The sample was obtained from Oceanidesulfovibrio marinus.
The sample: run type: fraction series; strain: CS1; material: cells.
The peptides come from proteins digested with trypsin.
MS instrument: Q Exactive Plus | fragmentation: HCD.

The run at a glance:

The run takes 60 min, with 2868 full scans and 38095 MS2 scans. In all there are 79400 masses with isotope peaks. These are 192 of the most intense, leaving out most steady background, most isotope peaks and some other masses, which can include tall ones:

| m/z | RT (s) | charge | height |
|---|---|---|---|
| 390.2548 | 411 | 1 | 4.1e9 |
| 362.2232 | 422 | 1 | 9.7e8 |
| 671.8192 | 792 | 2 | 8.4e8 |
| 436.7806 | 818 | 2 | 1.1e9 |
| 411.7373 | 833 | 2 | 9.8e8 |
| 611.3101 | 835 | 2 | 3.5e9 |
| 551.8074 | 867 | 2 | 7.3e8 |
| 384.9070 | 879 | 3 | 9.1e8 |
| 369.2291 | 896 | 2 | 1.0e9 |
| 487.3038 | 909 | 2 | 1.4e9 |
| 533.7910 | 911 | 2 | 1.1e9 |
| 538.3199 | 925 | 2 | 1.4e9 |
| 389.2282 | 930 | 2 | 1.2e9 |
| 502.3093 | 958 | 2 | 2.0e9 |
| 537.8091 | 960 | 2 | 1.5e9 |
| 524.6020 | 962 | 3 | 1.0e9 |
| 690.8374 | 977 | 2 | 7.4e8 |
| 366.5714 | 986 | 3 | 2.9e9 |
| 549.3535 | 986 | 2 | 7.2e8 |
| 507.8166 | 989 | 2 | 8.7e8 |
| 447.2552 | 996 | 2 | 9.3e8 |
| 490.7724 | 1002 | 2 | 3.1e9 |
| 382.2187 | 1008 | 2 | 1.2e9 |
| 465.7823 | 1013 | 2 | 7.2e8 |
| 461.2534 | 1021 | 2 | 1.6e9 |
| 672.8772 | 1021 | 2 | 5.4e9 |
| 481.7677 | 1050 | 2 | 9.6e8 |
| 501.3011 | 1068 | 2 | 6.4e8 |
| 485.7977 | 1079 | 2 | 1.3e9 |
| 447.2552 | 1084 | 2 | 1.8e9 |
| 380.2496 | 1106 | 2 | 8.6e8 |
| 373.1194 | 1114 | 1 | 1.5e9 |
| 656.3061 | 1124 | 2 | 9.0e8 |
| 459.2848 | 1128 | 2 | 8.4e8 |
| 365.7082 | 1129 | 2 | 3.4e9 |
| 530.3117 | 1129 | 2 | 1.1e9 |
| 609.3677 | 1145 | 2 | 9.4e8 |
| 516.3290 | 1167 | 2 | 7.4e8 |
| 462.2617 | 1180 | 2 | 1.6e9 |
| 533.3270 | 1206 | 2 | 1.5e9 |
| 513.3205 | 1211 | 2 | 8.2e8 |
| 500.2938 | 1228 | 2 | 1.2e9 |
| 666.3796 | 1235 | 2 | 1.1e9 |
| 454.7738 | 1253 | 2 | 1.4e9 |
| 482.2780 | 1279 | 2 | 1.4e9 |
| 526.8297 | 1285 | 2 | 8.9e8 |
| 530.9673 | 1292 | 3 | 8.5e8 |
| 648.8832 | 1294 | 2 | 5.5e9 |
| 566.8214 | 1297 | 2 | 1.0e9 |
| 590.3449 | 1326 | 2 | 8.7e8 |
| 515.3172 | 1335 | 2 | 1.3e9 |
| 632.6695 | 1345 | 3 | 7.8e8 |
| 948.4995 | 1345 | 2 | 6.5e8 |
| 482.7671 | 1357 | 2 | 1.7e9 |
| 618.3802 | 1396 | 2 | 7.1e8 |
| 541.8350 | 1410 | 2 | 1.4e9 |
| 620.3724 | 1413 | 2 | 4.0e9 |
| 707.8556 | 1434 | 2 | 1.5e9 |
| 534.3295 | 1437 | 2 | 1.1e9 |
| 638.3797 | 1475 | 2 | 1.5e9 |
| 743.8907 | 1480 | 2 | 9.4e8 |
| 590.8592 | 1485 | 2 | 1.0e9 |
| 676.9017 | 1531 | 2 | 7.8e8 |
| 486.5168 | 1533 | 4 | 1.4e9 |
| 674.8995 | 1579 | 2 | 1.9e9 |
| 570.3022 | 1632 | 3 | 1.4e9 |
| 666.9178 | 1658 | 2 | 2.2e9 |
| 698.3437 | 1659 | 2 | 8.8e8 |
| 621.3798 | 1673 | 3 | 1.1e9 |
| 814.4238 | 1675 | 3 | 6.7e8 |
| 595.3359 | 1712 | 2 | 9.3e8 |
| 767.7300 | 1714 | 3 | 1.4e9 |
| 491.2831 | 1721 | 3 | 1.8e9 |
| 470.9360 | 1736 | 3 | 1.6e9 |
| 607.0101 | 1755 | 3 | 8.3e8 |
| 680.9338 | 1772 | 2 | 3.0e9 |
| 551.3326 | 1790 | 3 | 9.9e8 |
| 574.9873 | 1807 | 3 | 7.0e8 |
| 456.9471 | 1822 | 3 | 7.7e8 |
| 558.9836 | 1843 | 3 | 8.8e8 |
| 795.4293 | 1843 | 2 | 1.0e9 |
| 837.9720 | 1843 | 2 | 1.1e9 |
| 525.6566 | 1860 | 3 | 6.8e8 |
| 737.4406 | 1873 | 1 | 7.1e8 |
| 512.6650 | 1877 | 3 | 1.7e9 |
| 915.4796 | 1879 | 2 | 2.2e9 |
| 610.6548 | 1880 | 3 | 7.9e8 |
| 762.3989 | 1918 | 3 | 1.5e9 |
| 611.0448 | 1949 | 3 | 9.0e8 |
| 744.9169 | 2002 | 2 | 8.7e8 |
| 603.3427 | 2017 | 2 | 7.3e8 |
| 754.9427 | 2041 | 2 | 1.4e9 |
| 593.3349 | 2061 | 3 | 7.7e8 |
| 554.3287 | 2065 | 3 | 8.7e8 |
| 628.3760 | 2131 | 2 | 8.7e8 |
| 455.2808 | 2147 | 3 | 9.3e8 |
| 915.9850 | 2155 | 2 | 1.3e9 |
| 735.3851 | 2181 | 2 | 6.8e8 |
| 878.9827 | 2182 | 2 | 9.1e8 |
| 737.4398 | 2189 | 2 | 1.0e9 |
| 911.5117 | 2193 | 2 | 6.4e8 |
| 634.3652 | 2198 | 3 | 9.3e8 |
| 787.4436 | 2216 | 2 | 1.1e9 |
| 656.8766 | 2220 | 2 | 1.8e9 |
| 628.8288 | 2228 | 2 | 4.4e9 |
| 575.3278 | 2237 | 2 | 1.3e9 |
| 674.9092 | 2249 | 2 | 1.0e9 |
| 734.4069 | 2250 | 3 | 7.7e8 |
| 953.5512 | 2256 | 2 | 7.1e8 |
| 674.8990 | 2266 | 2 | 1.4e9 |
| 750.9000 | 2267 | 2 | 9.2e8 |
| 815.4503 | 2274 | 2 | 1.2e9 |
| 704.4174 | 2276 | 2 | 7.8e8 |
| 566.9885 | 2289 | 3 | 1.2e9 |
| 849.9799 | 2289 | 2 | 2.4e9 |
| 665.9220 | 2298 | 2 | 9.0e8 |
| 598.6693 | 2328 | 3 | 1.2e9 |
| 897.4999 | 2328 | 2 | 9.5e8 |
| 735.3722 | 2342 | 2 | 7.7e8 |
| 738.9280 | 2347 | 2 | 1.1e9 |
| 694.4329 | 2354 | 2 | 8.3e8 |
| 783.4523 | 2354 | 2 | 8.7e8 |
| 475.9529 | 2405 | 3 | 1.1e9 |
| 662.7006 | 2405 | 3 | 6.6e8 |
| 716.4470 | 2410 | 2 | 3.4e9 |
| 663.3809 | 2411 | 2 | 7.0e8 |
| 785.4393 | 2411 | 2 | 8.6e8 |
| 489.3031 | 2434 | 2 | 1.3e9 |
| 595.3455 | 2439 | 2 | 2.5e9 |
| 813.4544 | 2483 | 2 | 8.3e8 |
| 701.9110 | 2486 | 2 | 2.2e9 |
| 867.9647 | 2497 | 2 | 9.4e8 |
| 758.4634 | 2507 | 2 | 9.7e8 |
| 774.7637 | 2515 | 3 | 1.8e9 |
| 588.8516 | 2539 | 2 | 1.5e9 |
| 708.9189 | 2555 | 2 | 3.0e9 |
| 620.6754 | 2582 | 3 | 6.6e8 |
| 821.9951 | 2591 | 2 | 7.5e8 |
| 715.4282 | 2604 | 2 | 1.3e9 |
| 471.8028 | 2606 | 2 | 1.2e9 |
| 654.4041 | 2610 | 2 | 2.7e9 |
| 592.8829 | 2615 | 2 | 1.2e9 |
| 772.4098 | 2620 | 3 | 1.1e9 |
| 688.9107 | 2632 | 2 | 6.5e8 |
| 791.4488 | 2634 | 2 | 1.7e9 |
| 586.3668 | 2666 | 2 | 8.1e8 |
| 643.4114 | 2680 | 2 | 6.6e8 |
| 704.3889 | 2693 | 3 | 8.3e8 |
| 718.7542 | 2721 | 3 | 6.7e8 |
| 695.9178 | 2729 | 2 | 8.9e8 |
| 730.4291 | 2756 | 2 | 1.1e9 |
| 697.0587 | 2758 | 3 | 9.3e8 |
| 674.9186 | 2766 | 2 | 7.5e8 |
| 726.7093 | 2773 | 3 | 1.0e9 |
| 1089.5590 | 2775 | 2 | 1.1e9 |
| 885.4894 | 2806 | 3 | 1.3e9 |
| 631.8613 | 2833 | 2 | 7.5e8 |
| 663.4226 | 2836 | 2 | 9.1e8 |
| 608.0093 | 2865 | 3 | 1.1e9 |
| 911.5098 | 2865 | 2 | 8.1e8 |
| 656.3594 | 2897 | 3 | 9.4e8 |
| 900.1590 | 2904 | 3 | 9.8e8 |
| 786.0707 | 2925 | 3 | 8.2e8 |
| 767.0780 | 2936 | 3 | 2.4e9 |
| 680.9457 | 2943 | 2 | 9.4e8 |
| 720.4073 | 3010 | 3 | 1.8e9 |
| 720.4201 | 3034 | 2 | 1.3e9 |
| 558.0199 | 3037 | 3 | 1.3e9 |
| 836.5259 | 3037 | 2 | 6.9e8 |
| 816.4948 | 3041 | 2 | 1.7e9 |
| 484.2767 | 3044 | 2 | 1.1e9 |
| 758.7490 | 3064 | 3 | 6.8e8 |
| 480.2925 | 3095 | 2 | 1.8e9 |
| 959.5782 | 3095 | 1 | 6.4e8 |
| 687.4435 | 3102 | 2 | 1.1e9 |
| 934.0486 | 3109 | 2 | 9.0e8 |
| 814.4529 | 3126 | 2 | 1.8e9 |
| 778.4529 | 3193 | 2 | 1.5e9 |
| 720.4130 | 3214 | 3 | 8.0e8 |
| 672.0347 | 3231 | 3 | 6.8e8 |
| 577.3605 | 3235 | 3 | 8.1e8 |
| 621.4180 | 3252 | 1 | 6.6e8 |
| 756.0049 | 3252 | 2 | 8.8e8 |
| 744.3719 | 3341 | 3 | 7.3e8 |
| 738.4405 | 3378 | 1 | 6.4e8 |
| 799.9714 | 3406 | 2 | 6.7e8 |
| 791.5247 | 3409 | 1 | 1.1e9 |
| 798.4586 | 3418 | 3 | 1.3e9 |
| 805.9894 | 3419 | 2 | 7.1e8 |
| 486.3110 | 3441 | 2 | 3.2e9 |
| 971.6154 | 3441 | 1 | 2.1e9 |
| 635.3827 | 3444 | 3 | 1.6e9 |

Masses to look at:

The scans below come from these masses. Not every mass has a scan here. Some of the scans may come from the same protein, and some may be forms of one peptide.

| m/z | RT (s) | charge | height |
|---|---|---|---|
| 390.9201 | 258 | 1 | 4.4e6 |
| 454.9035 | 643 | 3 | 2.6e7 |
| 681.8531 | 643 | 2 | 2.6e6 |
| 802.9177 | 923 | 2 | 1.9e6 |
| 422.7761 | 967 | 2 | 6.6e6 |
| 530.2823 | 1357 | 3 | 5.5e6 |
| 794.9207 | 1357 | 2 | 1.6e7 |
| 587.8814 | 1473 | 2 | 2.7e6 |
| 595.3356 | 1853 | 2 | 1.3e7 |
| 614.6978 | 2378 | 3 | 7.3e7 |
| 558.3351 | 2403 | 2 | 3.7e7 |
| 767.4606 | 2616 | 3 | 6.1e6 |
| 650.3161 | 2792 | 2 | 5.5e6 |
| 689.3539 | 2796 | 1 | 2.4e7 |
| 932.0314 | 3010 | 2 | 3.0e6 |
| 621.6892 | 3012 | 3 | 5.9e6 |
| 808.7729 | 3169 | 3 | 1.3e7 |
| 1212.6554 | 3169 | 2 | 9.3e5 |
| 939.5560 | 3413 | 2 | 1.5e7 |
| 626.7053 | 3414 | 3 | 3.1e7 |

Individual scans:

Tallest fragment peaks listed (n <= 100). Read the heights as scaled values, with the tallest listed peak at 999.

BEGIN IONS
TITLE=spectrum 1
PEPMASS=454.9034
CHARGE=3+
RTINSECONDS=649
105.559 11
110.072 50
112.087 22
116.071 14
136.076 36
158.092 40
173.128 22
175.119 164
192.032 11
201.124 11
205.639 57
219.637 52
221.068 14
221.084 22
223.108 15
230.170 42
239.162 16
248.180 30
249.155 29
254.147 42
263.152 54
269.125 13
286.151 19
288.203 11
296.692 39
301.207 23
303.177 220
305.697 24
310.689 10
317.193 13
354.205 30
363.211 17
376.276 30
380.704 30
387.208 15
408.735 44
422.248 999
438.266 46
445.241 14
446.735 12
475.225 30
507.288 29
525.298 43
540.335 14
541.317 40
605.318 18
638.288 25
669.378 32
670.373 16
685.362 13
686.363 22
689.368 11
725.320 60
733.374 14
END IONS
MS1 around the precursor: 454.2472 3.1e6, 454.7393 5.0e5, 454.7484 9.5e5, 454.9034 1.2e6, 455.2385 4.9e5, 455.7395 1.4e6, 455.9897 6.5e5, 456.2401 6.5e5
Call: (+229.16)-AHSLSYGDQR, 0.99
Fragment matches: 110.072 imm. H, 112.087 imm. R-17, 136.076 imm. Y, 158.092 y1-17, 175.119 y1, 219.637 b2^2, 230.170 whole tag, 254.147 b3-18^2, 263.152 b3^2, 286.151 y2-17, 301.207 b1, 303.177 y2, 310.689 b4-18^2, 354.205 b5-18^2, 363.211 b5^2, 438.266 b2, 475.225 y4, 507.288 b3-18, 525.298 b3, 638.288 y5, 725.320 y6

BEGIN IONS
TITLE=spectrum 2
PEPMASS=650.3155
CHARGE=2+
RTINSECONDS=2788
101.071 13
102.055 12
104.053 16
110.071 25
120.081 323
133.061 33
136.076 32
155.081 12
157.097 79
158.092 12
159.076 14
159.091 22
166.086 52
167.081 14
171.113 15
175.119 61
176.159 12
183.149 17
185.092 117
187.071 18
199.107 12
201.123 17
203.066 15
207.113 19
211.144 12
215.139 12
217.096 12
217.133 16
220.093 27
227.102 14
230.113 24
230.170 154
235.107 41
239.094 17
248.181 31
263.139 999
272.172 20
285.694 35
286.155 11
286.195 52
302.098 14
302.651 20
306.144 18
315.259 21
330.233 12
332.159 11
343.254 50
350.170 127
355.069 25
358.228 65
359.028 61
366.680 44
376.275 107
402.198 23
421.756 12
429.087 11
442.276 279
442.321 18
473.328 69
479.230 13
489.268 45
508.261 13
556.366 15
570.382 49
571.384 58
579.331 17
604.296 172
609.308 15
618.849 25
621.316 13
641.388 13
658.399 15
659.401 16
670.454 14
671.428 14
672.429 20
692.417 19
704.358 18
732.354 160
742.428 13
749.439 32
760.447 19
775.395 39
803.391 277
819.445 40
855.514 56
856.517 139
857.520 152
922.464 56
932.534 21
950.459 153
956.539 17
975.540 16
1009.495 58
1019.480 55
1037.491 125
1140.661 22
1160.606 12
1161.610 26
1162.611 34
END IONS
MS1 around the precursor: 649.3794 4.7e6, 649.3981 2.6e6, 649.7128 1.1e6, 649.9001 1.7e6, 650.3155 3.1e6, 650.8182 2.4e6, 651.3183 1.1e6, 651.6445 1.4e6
Call: (+229.16)-QMDQAFSPF, 0.99
Fragment matches: 101.071 imm. Q, 104.053 imm. M, 120.081 imm. F, 157.097 SP-28 internal, 166.086 y1, 167.081 SP-18 internal, 185.092 SP internal, 207.113 FS-28 internal, 217.096 FS-18 internal, 230.170 whole tag, 235.107 FS internal, 263.139 y2, 306.144 AFS internal, 330.233 a1, 332.159 y3-18, 350.170 y3, 358.228 b1, 479.230 y4-18, 489.268 b2, 604.296 b3, 704.358 a4, 732.354 b4, 775.395 a5, 803.391 b5, 922.464 a6, 950.459 b6, 1009.495 a7, 1019.480 b7-18, 1037.491 b7

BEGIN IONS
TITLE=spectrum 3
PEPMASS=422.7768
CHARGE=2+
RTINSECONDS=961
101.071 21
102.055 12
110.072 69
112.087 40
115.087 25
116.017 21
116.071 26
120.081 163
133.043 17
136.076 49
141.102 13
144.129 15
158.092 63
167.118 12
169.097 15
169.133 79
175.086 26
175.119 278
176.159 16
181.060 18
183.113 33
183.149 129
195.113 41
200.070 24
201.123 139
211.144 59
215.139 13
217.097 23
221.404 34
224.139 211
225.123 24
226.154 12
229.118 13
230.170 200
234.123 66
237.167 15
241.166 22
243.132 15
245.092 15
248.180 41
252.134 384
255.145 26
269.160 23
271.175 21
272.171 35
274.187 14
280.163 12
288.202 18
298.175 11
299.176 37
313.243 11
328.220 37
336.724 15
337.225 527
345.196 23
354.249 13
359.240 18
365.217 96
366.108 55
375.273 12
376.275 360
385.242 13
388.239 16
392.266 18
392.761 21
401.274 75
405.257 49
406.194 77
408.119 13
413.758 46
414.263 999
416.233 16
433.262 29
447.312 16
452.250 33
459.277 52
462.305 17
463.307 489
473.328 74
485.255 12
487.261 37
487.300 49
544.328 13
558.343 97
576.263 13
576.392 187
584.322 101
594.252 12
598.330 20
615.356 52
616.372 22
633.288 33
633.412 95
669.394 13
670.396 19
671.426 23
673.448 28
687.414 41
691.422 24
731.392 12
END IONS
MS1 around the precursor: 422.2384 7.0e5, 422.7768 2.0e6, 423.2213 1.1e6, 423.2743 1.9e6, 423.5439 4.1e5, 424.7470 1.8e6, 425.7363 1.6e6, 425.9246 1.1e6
Call: unknown

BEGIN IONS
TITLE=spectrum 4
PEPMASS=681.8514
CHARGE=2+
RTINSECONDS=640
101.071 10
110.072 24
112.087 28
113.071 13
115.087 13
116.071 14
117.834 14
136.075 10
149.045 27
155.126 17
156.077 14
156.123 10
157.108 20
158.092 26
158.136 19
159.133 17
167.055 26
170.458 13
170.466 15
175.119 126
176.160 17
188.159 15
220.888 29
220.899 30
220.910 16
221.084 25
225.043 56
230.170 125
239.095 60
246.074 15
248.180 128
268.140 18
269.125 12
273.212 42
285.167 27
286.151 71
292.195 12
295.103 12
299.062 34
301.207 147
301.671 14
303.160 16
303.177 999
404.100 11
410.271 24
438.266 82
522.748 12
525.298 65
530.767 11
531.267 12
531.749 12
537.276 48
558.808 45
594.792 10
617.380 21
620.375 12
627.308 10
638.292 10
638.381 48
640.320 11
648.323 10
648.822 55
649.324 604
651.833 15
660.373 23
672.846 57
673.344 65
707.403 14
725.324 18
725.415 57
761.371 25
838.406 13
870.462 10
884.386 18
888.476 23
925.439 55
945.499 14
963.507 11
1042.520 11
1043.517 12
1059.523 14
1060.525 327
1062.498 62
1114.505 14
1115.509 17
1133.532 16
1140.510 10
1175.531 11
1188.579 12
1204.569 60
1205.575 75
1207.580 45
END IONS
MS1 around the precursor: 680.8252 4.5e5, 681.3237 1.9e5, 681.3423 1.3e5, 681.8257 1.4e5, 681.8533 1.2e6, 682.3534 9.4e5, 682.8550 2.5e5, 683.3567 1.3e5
The same neutral mass as scan 1, at another charge and at about the same time. The peaks in common include that scan's b1, b2, b3, y1, y2, y5 and y6.
Call: (+229.16)-AHSLSYGDQR, 0.99
Fragment matches: 101.071 imm. Q, 110.072 imm. H, 112.087 imm. R-17, 136.075 imm. Y, 157.108 y1-18, 158.092 y1-17, 175.119 y1, 230.170 whole tag, 273.212 a1, 285.167 y2-18, 286.151 y2-17, 301.207 b1, 303.177 y2, 410.271 a2, 438.266 b2, 522.748 y9-18^2, 525.298 b3, 530.767 b8^2, 531.267 b8^2 isotope, 531.749 y9^2, 594.792 b9^2, 620.375 b4-18, 638.292 y5, 638.381 b4, 672.846 p-18^2, 673.344 p-17^2, 707.403 b5-18, 725.324 y6, 725.415 b5, 838.406 y7, 870.462 b6-18, 888.476 b6, 925.439 y8, 945.499 b7, 1042.520 b8-18, 1043.517 b8-18 isotope, 1060.525 b8, 1062.498 y9, 1188.579 b9

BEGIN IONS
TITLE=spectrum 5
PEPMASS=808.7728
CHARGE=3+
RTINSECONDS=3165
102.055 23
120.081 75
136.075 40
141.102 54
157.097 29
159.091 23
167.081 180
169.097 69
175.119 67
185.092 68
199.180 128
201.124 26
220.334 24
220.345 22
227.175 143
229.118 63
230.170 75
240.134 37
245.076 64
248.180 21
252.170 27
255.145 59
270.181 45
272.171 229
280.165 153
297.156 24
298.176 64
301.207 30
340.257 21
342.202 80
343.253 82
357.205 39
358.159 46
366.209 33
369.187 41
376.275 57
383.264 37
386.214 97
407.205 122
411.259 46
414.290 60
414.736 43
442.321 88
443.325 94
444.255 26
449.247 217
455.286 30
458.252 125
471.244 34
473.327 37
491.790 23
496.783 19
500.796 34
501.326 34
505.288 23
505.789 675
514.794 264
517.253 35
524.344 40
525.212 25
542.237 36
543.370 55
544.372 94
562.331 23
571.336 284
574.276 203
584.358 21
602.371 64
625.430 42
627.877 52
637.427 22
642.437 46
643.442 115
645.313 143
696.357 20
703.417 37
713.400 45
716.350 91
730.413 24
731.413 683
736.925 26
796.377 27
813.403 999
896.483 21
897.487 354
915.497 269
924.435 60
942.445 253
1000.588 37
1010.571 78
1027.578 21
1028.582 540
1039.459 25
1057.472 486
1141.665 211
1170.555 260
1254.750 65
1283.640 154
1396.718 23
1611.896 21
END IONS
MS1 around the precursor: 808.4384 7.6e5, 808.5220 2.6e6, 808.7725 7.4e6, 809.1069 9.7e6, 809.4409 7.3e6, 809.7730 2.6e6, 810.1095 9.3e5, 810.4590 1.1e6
Call: (+229.16)-ALSTEPSLILLDEPAAGMNPR, 0.99
Fragment matches: 102.055 imm. E, 141.102 PA-28 internal, 157.097 PS-28 internal, 167.081 PS-18 internal, 169.097 PA internal, 175.119 y1, 185.092 PS internal, 199.180 LI-28 internal, 201.124 LS internal, 227.175 LI internal, 229.118 LD internal, 230.170 whole tag, 240.134 PAA internal, 245.076 DE internal, 255.145 y2-17, 272.171 y2, 280.165 PSL-18 internal, 297.156 PAAG internal, 298.176 PSL internal, 301.207 b1, 340.257 LIL internal, 342.202 LLD internal, 358.159 LDE internal, 369.187 y3-17, 386.214 y3, 407.205 y8^2, 411.259 PSLI internal, 414.290 b2, 455.286 ILLD internal, 471.244 LLDE internal, 473.327 a3, 501.326 b3, 517.253 y4, 524.344 PSLIL internal, 542.237 PAAGMN internal, 574.276 y5, 584.358 b4-18, 602.371 b4, 637.427 PSLILL internal, 645.313 y6, 703.417 a5, 713.400 b5-18, 716.350 y7, 731.413 b5, 796.377 y8-17, 813.403 y8, 897.487 b7-18, 915.497 b7, 924.435 y9-18, 942.445 y9, 1000.588 a8, 1010.571 b8-18, 1028.582 b8, 1039.459 y10-18, 1057.472 y10, 1141.665 b9, 1170.555 y11, 1254.750 b10, 1283.640 y12, 1396.718 y13, 1611.896 b13

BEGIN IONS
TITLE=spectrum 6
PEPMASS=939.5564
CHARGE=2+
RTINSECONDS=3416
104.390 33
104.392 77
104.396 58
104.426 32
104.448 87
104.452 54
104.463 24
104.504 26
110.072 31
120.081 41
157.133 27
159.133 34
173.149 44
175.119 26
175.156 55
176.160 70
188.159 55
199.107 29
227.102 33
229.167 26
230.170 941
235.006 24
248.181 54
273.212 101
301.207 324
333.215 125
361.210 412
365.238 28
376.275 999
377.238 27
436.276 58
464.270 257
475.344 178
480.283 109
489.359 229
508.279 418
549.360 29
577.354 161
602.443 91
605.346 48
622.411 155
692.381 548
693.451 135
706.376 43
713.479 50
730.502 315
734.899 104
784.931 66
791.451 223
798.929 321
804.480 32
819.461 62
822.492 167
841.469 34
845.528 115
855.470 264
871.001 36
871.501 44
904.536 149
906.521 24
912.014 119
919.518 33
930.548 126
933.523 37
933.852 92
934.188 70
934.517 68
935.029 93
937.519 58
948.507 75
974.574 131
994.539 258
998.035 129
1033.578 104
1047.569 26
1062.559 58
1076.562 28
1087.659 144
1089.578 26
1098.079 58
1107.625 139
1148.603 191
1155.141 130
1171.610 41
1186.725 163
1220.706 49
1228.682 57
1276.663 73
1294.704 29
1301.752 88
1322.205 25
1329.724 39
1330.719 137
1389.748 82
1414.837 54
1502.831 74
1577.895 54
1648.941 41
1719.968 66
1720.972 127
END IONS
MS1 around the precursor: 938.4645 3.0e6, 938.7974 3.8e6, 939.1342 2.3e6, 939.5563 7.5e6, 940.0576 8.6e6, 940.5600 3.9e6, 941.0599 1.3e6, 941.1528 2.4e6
Call: (+229.16)-AYLDVLEDQLLK(+229.16), 0.99
Fragment matches: 230.170 whole tag, 273.212 a1, 301.207 b1, 376.275 y1, 436.276 a2, 464.270 b2, 489.359 y2, 549.360 a3, 577.354 b3, 602.443 y3, 692.381 b4, 713.479 y4-17, 730.502 y4, 791.451 b5, 845.528 y5, 904.536 b6, 930.548 p-18^2, 974.574 y6, 1033.578 b7, 1087.659 y7, 1148.603 b8, 1186.725 y8, 1276.663 b9, 1301.752 y9, 1389.748 b10, 1414.837 y10, 1502.831 b11, 1577.895 y11

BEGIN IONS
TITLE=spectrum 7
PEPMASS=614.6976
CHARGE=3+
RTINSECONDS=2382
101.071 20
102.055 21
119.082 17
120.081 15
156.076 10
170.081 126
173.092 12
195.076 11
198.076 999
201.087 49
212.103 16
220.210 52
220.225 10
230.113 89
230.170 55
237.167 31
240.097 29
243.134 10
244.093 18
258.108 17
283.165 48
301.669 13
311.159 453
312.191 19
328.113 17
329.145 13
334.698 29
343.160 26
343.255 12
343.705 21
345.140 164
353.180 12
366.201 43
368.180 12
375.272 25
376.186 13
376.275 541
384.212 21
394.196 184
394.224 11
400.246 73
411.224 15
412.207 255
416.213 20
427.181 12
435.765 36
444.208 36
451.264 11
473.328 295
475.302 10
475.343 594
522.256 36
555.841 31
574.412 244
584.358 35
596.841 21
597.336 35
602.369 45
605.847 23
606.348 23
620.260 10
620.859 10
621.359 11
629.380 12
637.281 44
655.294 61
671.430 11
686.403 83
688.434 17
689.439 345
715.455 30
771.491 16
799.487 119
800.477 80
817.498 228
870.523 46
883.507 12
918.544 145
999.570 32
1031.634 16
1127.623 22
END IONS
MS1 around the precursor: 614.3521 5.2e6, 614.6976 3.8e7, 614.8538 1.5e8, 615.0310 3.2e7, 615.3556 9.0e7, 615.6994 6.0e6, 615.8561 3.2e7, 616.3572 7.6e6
Call: not identified

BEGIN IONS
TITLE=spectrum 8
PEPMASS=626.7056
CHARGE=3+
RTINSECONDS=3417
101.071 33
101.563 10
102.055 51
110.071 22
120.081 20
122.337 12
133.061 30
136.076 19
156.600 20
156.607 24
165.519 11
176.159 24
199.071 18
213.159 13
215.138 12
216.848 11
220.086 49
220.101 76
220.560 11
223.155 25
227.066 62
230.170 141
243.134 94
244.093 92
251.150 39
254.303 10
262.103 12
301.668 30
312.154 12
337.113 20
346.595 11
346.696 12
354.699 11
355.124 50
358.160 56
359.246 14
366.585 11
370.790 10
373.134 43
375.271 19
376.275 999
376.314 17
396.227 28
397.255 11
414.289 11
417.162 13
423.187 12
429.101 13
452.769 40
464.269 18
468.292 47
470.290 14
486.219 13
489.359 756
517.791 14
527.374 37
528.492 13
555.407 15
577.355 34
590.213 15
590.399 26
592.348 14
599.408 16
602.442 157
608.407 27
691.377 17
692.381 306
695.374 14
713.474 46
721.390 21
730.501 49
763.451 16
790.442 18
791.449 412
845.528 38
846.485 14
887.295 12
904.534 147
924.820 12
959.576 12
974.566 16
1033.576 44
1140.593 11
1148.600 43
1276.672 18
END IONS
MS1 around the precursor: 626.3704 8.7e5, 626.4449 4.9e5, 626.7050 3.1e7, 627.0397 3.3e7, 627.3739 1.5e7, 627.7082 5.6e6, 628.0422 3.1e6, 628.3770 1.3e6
The same neutral mass as scan 6, at another charge and at about the same time. The peaks in common include that scan's b8, b9, y1, y2, y3, y4, y5 and y6.
Call: (+229.16)-AYLDVLEDQLLK(+229.16), 0.99
Fragment matches: 101.071 imm. Q, 102.055 imm. E, 136.076 imm. Y, 213.159 VL internal, 215.138 LE-28 internal, 230.170 whole tag, 243.134 LE internal, 244.093 DQ internal, 355.124 EDQ-18 internal, 358.160 LED internal, 359.246 y1-17, 373.134 EDQ internal, 376.275 y1, 464.269 b2, 486.219 LEDQ internal, 489.359 y2, 577.355 b3, 602.442 y3, 692.381 b4, 713.474 y4-17, 730.501 y4, 763.451 a5, 791.449 b5, 845.528 y5, 904.534 b6, 974.566 y6, 1033.576 b7, 1148.600 b8, 1276.672 b9

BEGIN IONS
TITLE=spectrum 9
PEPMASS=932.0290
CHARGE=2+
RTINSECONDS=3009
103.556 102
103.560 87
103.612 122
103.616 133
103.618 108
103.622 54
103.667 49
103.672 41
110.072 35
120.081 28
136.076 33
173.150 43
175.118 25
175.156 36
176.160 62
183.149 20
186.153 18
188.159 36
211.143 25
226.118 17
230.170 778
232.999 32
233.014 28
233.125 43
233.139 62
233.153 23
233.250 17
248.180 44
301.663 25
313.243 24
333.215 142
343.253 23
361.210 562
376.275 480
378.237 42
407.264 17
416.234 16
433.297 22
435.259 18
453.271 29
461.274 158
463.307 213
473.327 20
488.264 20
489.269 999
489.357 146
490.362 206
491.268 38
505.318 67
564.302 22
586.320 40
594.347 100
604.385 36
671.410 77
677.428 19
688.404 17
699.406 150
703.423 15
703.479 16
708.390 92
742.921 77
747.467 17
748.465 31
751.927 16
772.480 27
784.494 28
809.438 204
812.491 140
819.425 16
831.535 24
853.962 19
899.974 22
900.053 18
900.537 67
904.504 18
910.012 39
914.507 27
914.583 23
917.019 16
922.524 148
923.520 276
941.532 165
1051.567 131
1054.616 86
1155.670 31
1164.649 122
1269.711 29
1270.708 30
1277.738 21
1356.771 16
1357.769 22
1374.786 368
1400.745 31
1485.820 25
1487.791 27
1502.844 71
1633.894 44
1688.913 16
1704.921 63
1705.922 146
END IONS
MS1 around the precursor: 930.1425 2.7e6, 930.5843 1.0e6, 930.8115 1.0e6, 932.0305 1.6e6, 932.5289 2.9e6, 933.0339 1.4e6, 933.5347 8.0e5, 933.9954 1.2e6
Call: (+229.16)-MQPILEITNMSK(+229.16), 0.99
Fragment matches: 183.149 PI-28 internal, 211.143 PI internal, 226.118 QP internal, 230.170 whole tag, 333.215 a1, 361.210 b1, 376.275 y1, 453.271 PILE internal, 461.274 a2, 463.307 y2, 489.269 b2, 586.320 b3, 594.347 y3, 671.410 a4, 699.406 b4, 708.390 y4, 742.921 y11-18^2, 751.927 y11^2, 784.494 a5, 809.438 y5, 812.491 b5, 904.504 y6-18, 922.524 y6, 923.520 p-17^2, 941.532 b6, 1051.567 y7, 1054.616 b7, 1155.670 b8, 1164.649 y8, 1269.711 b9, 1270.708 b9 isotope, 1277.738 y9, 1356.771 y10-18, 1357.769 y10-17, 1374.786 y10, 1400.745 b10, 1485.820 y11-17, 1487.791 b11, 1502.844 y11

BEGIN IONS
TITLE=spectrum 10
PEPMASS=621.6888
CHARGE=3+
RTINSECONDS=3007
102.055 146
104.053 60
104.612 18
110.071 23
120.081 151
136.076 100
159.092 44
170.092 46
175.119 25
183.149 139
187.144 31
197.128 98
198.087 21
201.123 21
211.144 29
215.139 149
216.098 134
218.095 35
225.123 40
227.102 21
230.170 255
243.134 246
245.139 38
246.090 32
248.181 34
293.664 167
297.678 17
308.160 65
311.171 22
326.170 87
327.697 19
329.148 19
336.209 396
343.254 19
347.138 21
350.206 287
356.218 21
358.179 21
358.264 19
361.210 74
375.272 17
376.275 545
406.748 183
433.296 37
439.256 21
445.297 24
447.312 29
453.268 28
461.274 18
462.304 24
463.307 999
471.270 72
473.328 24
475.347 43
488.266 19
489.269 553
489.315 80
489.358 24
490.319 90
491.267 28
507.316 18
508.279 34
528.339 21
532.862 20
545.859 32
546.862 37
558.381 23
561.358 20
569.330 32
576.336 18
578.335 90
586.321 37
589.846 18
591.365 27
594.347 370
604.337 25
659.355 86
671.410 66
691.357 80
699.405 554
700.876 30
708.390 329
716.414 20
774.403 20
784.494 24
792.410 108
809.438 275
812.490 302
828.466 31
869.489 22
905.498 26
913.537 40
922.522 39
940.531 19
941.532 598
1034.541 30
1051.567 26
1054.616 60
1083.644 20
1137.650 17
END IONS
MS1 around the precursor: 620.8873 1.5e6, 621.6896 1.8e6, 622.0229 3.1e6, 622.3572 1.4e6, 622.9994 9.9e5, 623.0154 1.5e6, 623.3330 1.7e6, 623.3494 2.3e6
Same neutral mass as scan 9, in a different charge state and at about the same time. Shared peaks include scan 9's b7, y1, y2, y3, y4, y5, y6 and y7.
Call: (+229.16)-MQPILEITNMSK(+229.16), 0.99
Fragment matches: 102.055 imm. E, 104.053 imm. M, 183.149 PI-28 internal, 187.144 IT-28 internal, 197.128 IT-18 internal, 198.087 TN-18 internal, 211.144 PI internal, 215.139 IT internal, 216.098 TN internal, 218.095 NM-28 internal, 225.123 LE-18 internal, 230.170 whole tag, 243.134 LE internal, 246.090 NM internal, 297.678 y3^2, 347.138 TNM internal, 356.218 ILE internal, 358.264 y1-18, 361.210 b1, 376.275 y1, 445.297 y2-18, 453.268 PILE internal, 461.274 a2, 463.307 y2, 489.269 b2, 576.336 y3-18, 586.321 b3, 594.347 y3, 671.410 a4, 699.405 b4, 708.390 y4, 784.494 a5, 792.410 y5-17, 809.438 y5, 812.490 b5, 905.498 y6-17, 913.537 a6, 922.522 y6, 941.532 b6, 1034.541 y7-17, 1051.567 y7, 1054.616 b7, 1137.650 b8-18

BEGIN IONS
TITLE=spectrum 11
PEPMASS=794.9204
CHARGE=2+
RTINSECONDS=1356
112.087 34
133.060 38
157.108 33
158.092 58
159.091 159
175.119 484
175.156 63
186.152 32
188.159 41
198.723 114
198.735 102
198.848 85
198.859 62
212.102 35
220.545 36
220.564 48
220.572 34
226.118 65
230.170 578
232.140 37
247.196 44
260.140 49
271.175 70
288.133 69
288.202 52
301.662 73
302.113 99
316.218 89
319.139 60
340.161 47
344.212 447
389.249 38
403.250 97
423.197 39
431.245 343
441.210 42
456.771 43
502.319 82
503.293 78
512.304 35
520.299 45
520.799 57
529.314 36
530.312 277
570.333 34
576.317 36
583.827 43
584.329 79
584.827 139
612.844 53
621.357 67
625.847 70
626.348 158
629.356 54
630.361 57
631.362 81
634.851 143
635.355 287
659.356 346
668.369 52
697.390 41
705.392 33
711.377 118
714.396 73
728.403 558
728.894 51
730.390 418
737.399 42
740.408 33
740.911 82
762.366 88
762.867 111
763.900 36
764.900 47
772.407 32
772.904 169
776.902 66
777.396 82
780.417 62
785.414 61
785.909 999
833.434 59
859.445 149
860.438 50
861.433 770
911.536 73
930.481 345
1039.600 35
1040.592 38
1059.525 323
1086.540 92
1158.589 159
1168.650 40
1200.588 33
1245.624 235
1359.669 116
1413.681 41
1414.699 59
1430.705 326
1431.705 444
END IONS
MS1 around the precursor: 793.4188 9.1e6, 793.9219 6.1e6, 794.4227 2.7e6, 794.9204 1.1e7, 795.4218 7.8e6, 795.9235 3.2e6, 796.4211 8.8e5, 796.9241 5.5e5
Call: (+229.16)-NSVEAMPQGGTLR, 0.99
Fragment matches: 112.087 imm. R-17, 157.108 y1-18, 158.092 y1-17, 175.119 y1, 226.118 PQ internal, 230.170 whole tag, 271.175 y2-17, 288.202 y2, 316.218 a1, 340.161 PQGG internal, 344.212 b1, 389.249 y3, 403.250 a2, 431.245 b2, 441.210 PQGGT internal, 502.319 a3, 503.293 y5, 512.304 b3-18, 530.312 b3, 631.362 a4, 659.356 b4, 711.377 y7-17, 728.403 y7, 730.390 b5, 785.909 p-18^2, 833.434 a6, 859.445 y8, 861.433 b6, 930.481 y9, 1059.525 y10, 1086.540 b8, 1158.589 y11, 1200.588 b10, 1245.624 y12

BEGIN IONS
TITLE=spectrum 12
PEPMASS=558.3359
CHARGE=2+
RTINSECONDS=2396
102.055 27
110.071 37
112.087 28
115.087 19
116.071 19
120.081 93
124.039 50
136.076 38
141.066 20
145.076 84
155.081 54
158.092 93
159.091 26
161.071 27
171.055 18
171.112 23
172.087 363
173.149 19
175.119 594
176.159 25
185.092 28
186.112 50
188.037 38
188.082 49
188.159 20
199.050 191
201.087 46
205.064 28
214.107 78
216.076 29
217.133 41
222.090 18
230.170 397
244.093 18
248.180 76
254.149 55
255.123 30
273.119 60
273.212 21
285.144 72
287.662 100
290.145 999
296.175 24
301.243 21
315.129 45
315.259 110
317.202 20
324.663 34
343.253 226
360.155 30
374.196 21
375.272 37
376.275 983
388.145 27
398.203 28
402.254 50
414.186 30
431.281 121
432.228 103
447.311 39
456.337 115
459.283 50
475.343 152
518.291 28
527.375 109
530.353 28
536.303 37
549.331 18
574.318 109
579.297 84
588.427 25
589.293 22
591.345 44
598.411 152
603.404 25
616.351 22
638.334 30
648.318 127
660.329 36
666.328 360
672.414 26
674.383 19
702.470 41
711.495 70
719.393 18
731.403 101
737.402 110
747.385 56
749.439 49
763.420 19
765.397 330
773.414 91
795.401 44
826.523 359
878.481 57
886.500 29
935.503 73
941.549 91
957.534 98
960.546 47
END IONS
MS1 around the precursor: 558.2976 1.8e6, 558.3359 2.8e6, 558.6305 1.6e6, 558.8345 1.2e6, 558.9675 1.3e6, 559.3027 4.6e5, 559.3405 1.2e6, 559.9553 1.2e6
Call: (+229.16)-ILAALDDR, 0.50 or (+229.16)-LIAAIDDR, 0.50
Leucine and isoleucine cannot be told apart here.
Fragment matches (top candidate): 112.087 imm. R-17, 158.092 y1-17, 175.119 y1, 230.170 whole tag, 273.119 y2-17, 290.145 y2, 315.259 a1, 343.253 b1, 388.145 y3-17, 456.337 b2, 527.375 b3, 549.331 p-18^2, 589.293 y5, 598.411 b4, 660.329 y6, 711.495 b5, 773.414 y7, 826.523 b6, 941.549 b7

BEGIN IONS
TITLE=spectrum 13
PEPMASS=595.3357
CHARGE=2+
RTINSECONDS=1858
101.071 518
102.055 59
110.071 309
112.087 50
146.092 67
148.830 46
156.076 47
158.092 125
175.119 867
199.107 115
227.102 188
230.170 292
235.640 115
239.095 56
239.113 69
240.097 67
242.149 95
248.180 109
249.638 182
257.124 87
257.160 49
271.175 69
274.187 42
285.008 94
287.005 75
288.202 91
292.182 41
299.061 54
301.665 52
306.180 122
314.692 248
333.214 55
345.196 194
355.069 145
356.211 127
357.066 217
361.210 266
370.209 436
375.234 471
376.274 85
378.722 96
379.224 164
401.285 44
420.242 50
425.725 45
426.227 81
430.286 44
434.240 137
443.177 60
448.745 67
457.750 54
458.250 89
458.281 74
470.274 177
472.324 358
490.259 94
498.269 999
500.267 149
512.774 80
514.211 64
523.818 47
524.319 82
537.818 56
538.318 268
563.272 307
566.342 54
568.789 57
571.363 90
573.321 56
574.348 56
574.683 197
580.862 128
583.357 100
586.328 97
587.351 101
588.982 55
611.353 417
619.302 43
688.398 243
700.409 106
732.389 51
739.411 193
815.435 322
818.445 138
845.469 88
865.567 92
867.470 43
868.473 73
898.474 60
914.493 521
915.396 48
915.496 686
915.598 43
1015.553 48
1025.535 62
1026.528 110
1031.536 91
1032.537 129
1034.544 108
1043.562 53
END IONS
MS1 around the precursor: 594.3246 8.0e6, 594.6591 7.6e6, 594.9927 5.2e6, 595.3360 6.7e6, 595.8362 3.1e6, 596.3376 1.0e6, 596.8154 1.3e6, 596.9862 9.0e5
Call: (+229.16)-DILEDTVR, 0.99
Fragment matches: 102.055 imm. E, 112.087 imm. R-17, 158.092 y1-17, 175.119 y1, 230.170 whole tag, 257.160 y2-17, 274.187 y2, 345.196 b1, 375.234 y3, 430.286 a2, 458.281 b2, 490.259 y4, 571.363 b3, 586.328 p-18^2, 619.302 y5, 700.409 b4, 732.389 y6, 815.435 b5, 845.469 y7, 898.474 b6-18, 1015.553 b7

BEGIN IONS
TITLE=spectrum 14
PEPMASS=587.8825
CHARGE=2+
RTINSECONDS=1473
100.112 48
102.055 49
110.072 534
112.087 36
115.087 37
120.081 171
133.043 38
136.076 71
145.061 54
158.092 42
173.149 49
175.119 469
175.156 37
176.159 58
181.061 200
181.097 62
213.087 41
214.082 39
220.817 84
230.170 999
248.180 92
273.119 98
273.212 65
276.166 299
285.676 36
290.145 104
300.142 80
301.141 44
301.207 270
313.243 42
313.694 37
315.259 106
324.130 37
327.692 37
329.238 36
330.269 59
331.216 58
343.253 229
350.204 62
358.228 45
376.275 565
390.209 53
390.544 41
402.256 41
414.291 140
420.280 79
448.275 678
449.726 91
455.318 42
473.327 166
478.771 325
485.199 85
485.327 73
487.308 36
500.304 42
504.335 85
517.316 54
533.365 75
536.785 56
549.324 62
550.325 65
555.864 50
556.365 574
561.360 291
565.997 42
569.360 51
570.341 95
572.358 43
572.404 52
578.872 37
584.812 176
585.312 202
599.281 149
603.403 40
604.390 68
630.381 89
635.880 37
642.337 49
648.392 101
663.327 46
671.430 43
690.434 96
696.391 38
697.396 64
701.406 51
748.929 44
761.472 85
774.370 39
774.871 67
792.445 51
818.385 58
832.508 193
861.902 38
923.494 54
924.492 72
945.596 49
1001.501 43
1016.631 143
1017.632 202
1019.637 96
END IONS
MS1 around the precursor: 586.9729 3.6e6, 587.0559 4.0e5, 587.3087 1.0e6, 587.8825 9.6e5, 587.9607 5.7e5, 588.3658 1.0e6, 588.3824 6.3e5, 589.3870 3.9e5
Call: (+229.16)-IAASVQK(+229.16), 0.99
Fragment matches: 230.170 whole tag, 315.259 a1, 343.253 b1, 376.275 y1, 414.291 b2, 485.327 b3, 487.308 y2-17, 504.335 y2, 572.358 b4, 578.872 p-18^2, 603.403 y3, 671.430 b5, 690.434 y4, 761.472 y5, 832.508 y6

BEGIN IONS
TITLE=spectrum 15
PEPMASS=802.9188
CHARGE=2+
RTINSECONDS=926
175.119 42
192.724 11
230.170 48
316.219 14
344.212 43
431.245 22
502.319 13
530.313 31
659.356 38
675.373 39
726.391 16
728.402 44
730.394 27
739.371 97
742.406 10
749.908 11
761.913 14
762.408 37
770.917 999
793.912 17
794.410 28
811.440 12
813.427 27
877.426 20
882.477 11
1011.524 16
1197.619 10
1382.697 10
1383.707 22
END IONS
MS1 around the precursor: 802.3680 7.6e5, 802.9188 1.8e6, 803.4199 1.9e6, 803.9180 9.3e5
Compared with scan 11, the neutral mass is about 16.00 Da heavier. Recurring here: scan 11's b1, b2, b3, b4, b5, y1 and y7. Shifted by that mass: that scan's b6 to 877.426.
Call: (+229.16)-NSVEAM(+15.99)PQGGTLR, 0.99
Fragment matches: 175.119 y1, 230.170 whole tag, 316.219 a1, 344.212 b1, 431.245 b2, 502.319 a3, 530.313 b3, 659.356 b4, 728.402 y7, 730.394 b5, 770.917 p-64^2, 793.912 p-18^2, 794.410 p-17^2, 811.440 y8-64, 813.427 b6-64, 877.426 b6, 882.477 y9-64, 1011.524 y10-64, 1197.619 y12-64

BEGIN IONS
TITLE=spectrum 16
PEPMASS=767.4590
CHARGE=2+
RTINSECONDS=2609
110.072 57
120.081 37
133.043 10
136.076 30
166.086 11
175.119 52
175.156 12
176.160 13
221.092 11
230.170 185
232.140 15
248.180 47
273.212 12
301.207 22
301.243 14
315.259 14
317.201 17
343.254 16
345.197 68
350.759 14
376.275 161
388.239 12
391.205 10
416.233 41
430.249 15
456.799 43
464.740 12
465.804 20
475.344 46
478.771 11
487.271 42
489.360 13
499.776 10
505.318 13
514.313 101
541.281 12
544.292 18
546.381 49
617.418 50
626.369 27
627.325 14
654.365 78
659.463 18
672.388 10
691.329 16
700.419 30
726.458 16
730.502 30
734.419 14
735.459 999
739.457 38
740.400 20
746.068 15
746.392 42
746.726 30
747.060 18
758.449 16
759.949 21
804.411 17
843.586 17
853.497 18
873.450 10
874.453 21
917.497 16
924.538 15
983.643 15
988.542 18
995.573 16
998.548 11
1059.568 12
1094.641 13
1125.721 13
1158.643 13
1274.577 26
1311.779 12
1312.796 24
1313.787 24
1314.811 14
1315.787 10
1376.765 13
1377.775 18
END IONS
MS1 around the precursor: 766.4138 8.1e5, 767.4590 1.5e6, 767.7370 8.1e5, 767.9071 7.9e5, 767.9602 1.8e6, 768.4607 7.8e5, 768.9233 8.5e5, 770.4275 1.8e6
Call: (+229.16)-DIQLM(+15.99)AALGK(+229.16), 0.40 or another sequence or form, 0.60
Fragment matches: 230.170 whole tag, 317.201 a1, 345.197 b1, 376.275 y1, 546.381 y3, 617.418 y4, 735.459 p-64^2, 758.449 p-18^2, 853.497 b6-64, 917.497 b6, 924.538 b7-64, 988.542 b7, 1094.641 b9-64, 1125.721 y9-64, 1158.643 b9

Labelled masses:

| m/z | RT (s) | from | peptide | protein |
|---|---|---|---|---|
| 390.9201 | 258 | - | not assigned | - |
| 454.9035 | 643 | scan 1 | (+229.16)-AHSLSYGDQR | ABC transporter ATP-binding protein (A0A6P1ZGD5) |
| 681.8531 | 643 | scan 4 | (+229.16)-AHSLSYGDQR | ABC transporter ATP-binding protein (A0A6P1ZGD5) |
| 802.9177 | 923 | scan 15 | (+229.16)-NSVEAM(+15.99)PQGGTLR | histidine kinase (A0A6P1ZC64) |
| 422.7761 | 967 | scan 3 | not assigned | - |
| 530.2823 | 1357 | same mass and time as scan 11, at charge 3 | (+229.16)-NSVEAMPQGGTLR | histidine kinase (A0A6P1ZC64) |
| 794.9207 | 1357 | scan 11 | (+229.16)-NSVEAMPQGGTLR | histidine kinase (A0A6P1ZC64) |
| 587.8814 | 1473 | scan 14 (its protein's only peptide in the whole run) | (+229.16)-IAASVQK(+229.16) | Anti-sigma factor antagonist (A0ABX6NLF7) (rests on one peptide) |
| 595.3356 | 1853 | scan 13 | (+229.16)-DILEDTVR | LuxR family transcriptional regulator (A0ABX6NG10) |
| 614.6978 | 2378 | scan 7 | not assigned | - |
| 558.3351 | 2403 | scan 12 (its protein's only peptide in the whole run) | (+229.16)-ILAALDDR (I or L uncertain) | Efflux transporter periplasmic adaptor subunit (A0A6P1ZLI0) (rests on one peptide) |
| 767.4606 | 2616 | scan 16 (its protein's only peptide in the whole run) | (+229.16)-DIQLM(+15.99)AALGK(+229.16) (only a guess) | V-type ATP synthase subunit K (A0A6P1ZEB6), if the peptide is right (rests on one peptide) |
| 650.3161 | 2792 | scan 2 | (+229.16)-QMDQAFSPF | histidine kinase (A0A6P1ZC64) |
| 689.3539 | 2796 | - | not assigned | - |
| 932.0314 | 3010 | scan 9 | (+229.16)-MQPILEITNMSK(+229.16) | ABC transporter ATP-binding protein (A0A6P1ZGD5) |
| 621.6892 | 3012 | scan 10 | (+229.16)-MQPILEITNMSK(+229.16) | ABC transporter ATP-binding protein (A0A6P1ZGD5) |
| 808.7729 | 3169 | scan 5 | (+229.16)-ALSTEPSLILLDEPAAGMNPR | ABC transporter ATP-binding protein (A0A6P1ZGD5) |
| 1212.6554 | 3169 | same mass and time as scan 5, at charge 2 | (+229.16)-ALSTEPSLILLDEPAAGMNPR | ABC transporter ATP-binding protein (A0A6P1ZGD5) |
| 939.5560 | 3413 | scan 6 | (+229.16)-AYLDVLEDQLLK(+229.16) | LuxR family transcriptional regulator (A0ABX6NG10) |
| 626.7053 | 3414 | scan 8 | (+229.16)-AYLDVLEDQLLK(+229.16) | LuxR family transcriptional regulator (A0ABX6NG10) |

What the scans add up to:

- Scans 1, 4, 5, 9 and 10: 3 peptides of ABC transporter ATP-binding protein (DQK91_13010, A0A6P1ZGD5). These scans cover residues 1-12, 157-166 and 173-193 of its 264 residues.
- Scans 2, 11 and 15: 2 peptides of histidine kinase (DQK91_18415, A0A6P1ZC64). These scans cover residues 412-424 and 449-457 of its 541 residues.
- Scans 6, 8 and 13: 2 peptides of LuxR family transcriptional regulator (E8L03_07060, A0ABX6NG10). These scans cover residues 276-283 and 346-357 of its 438 residues.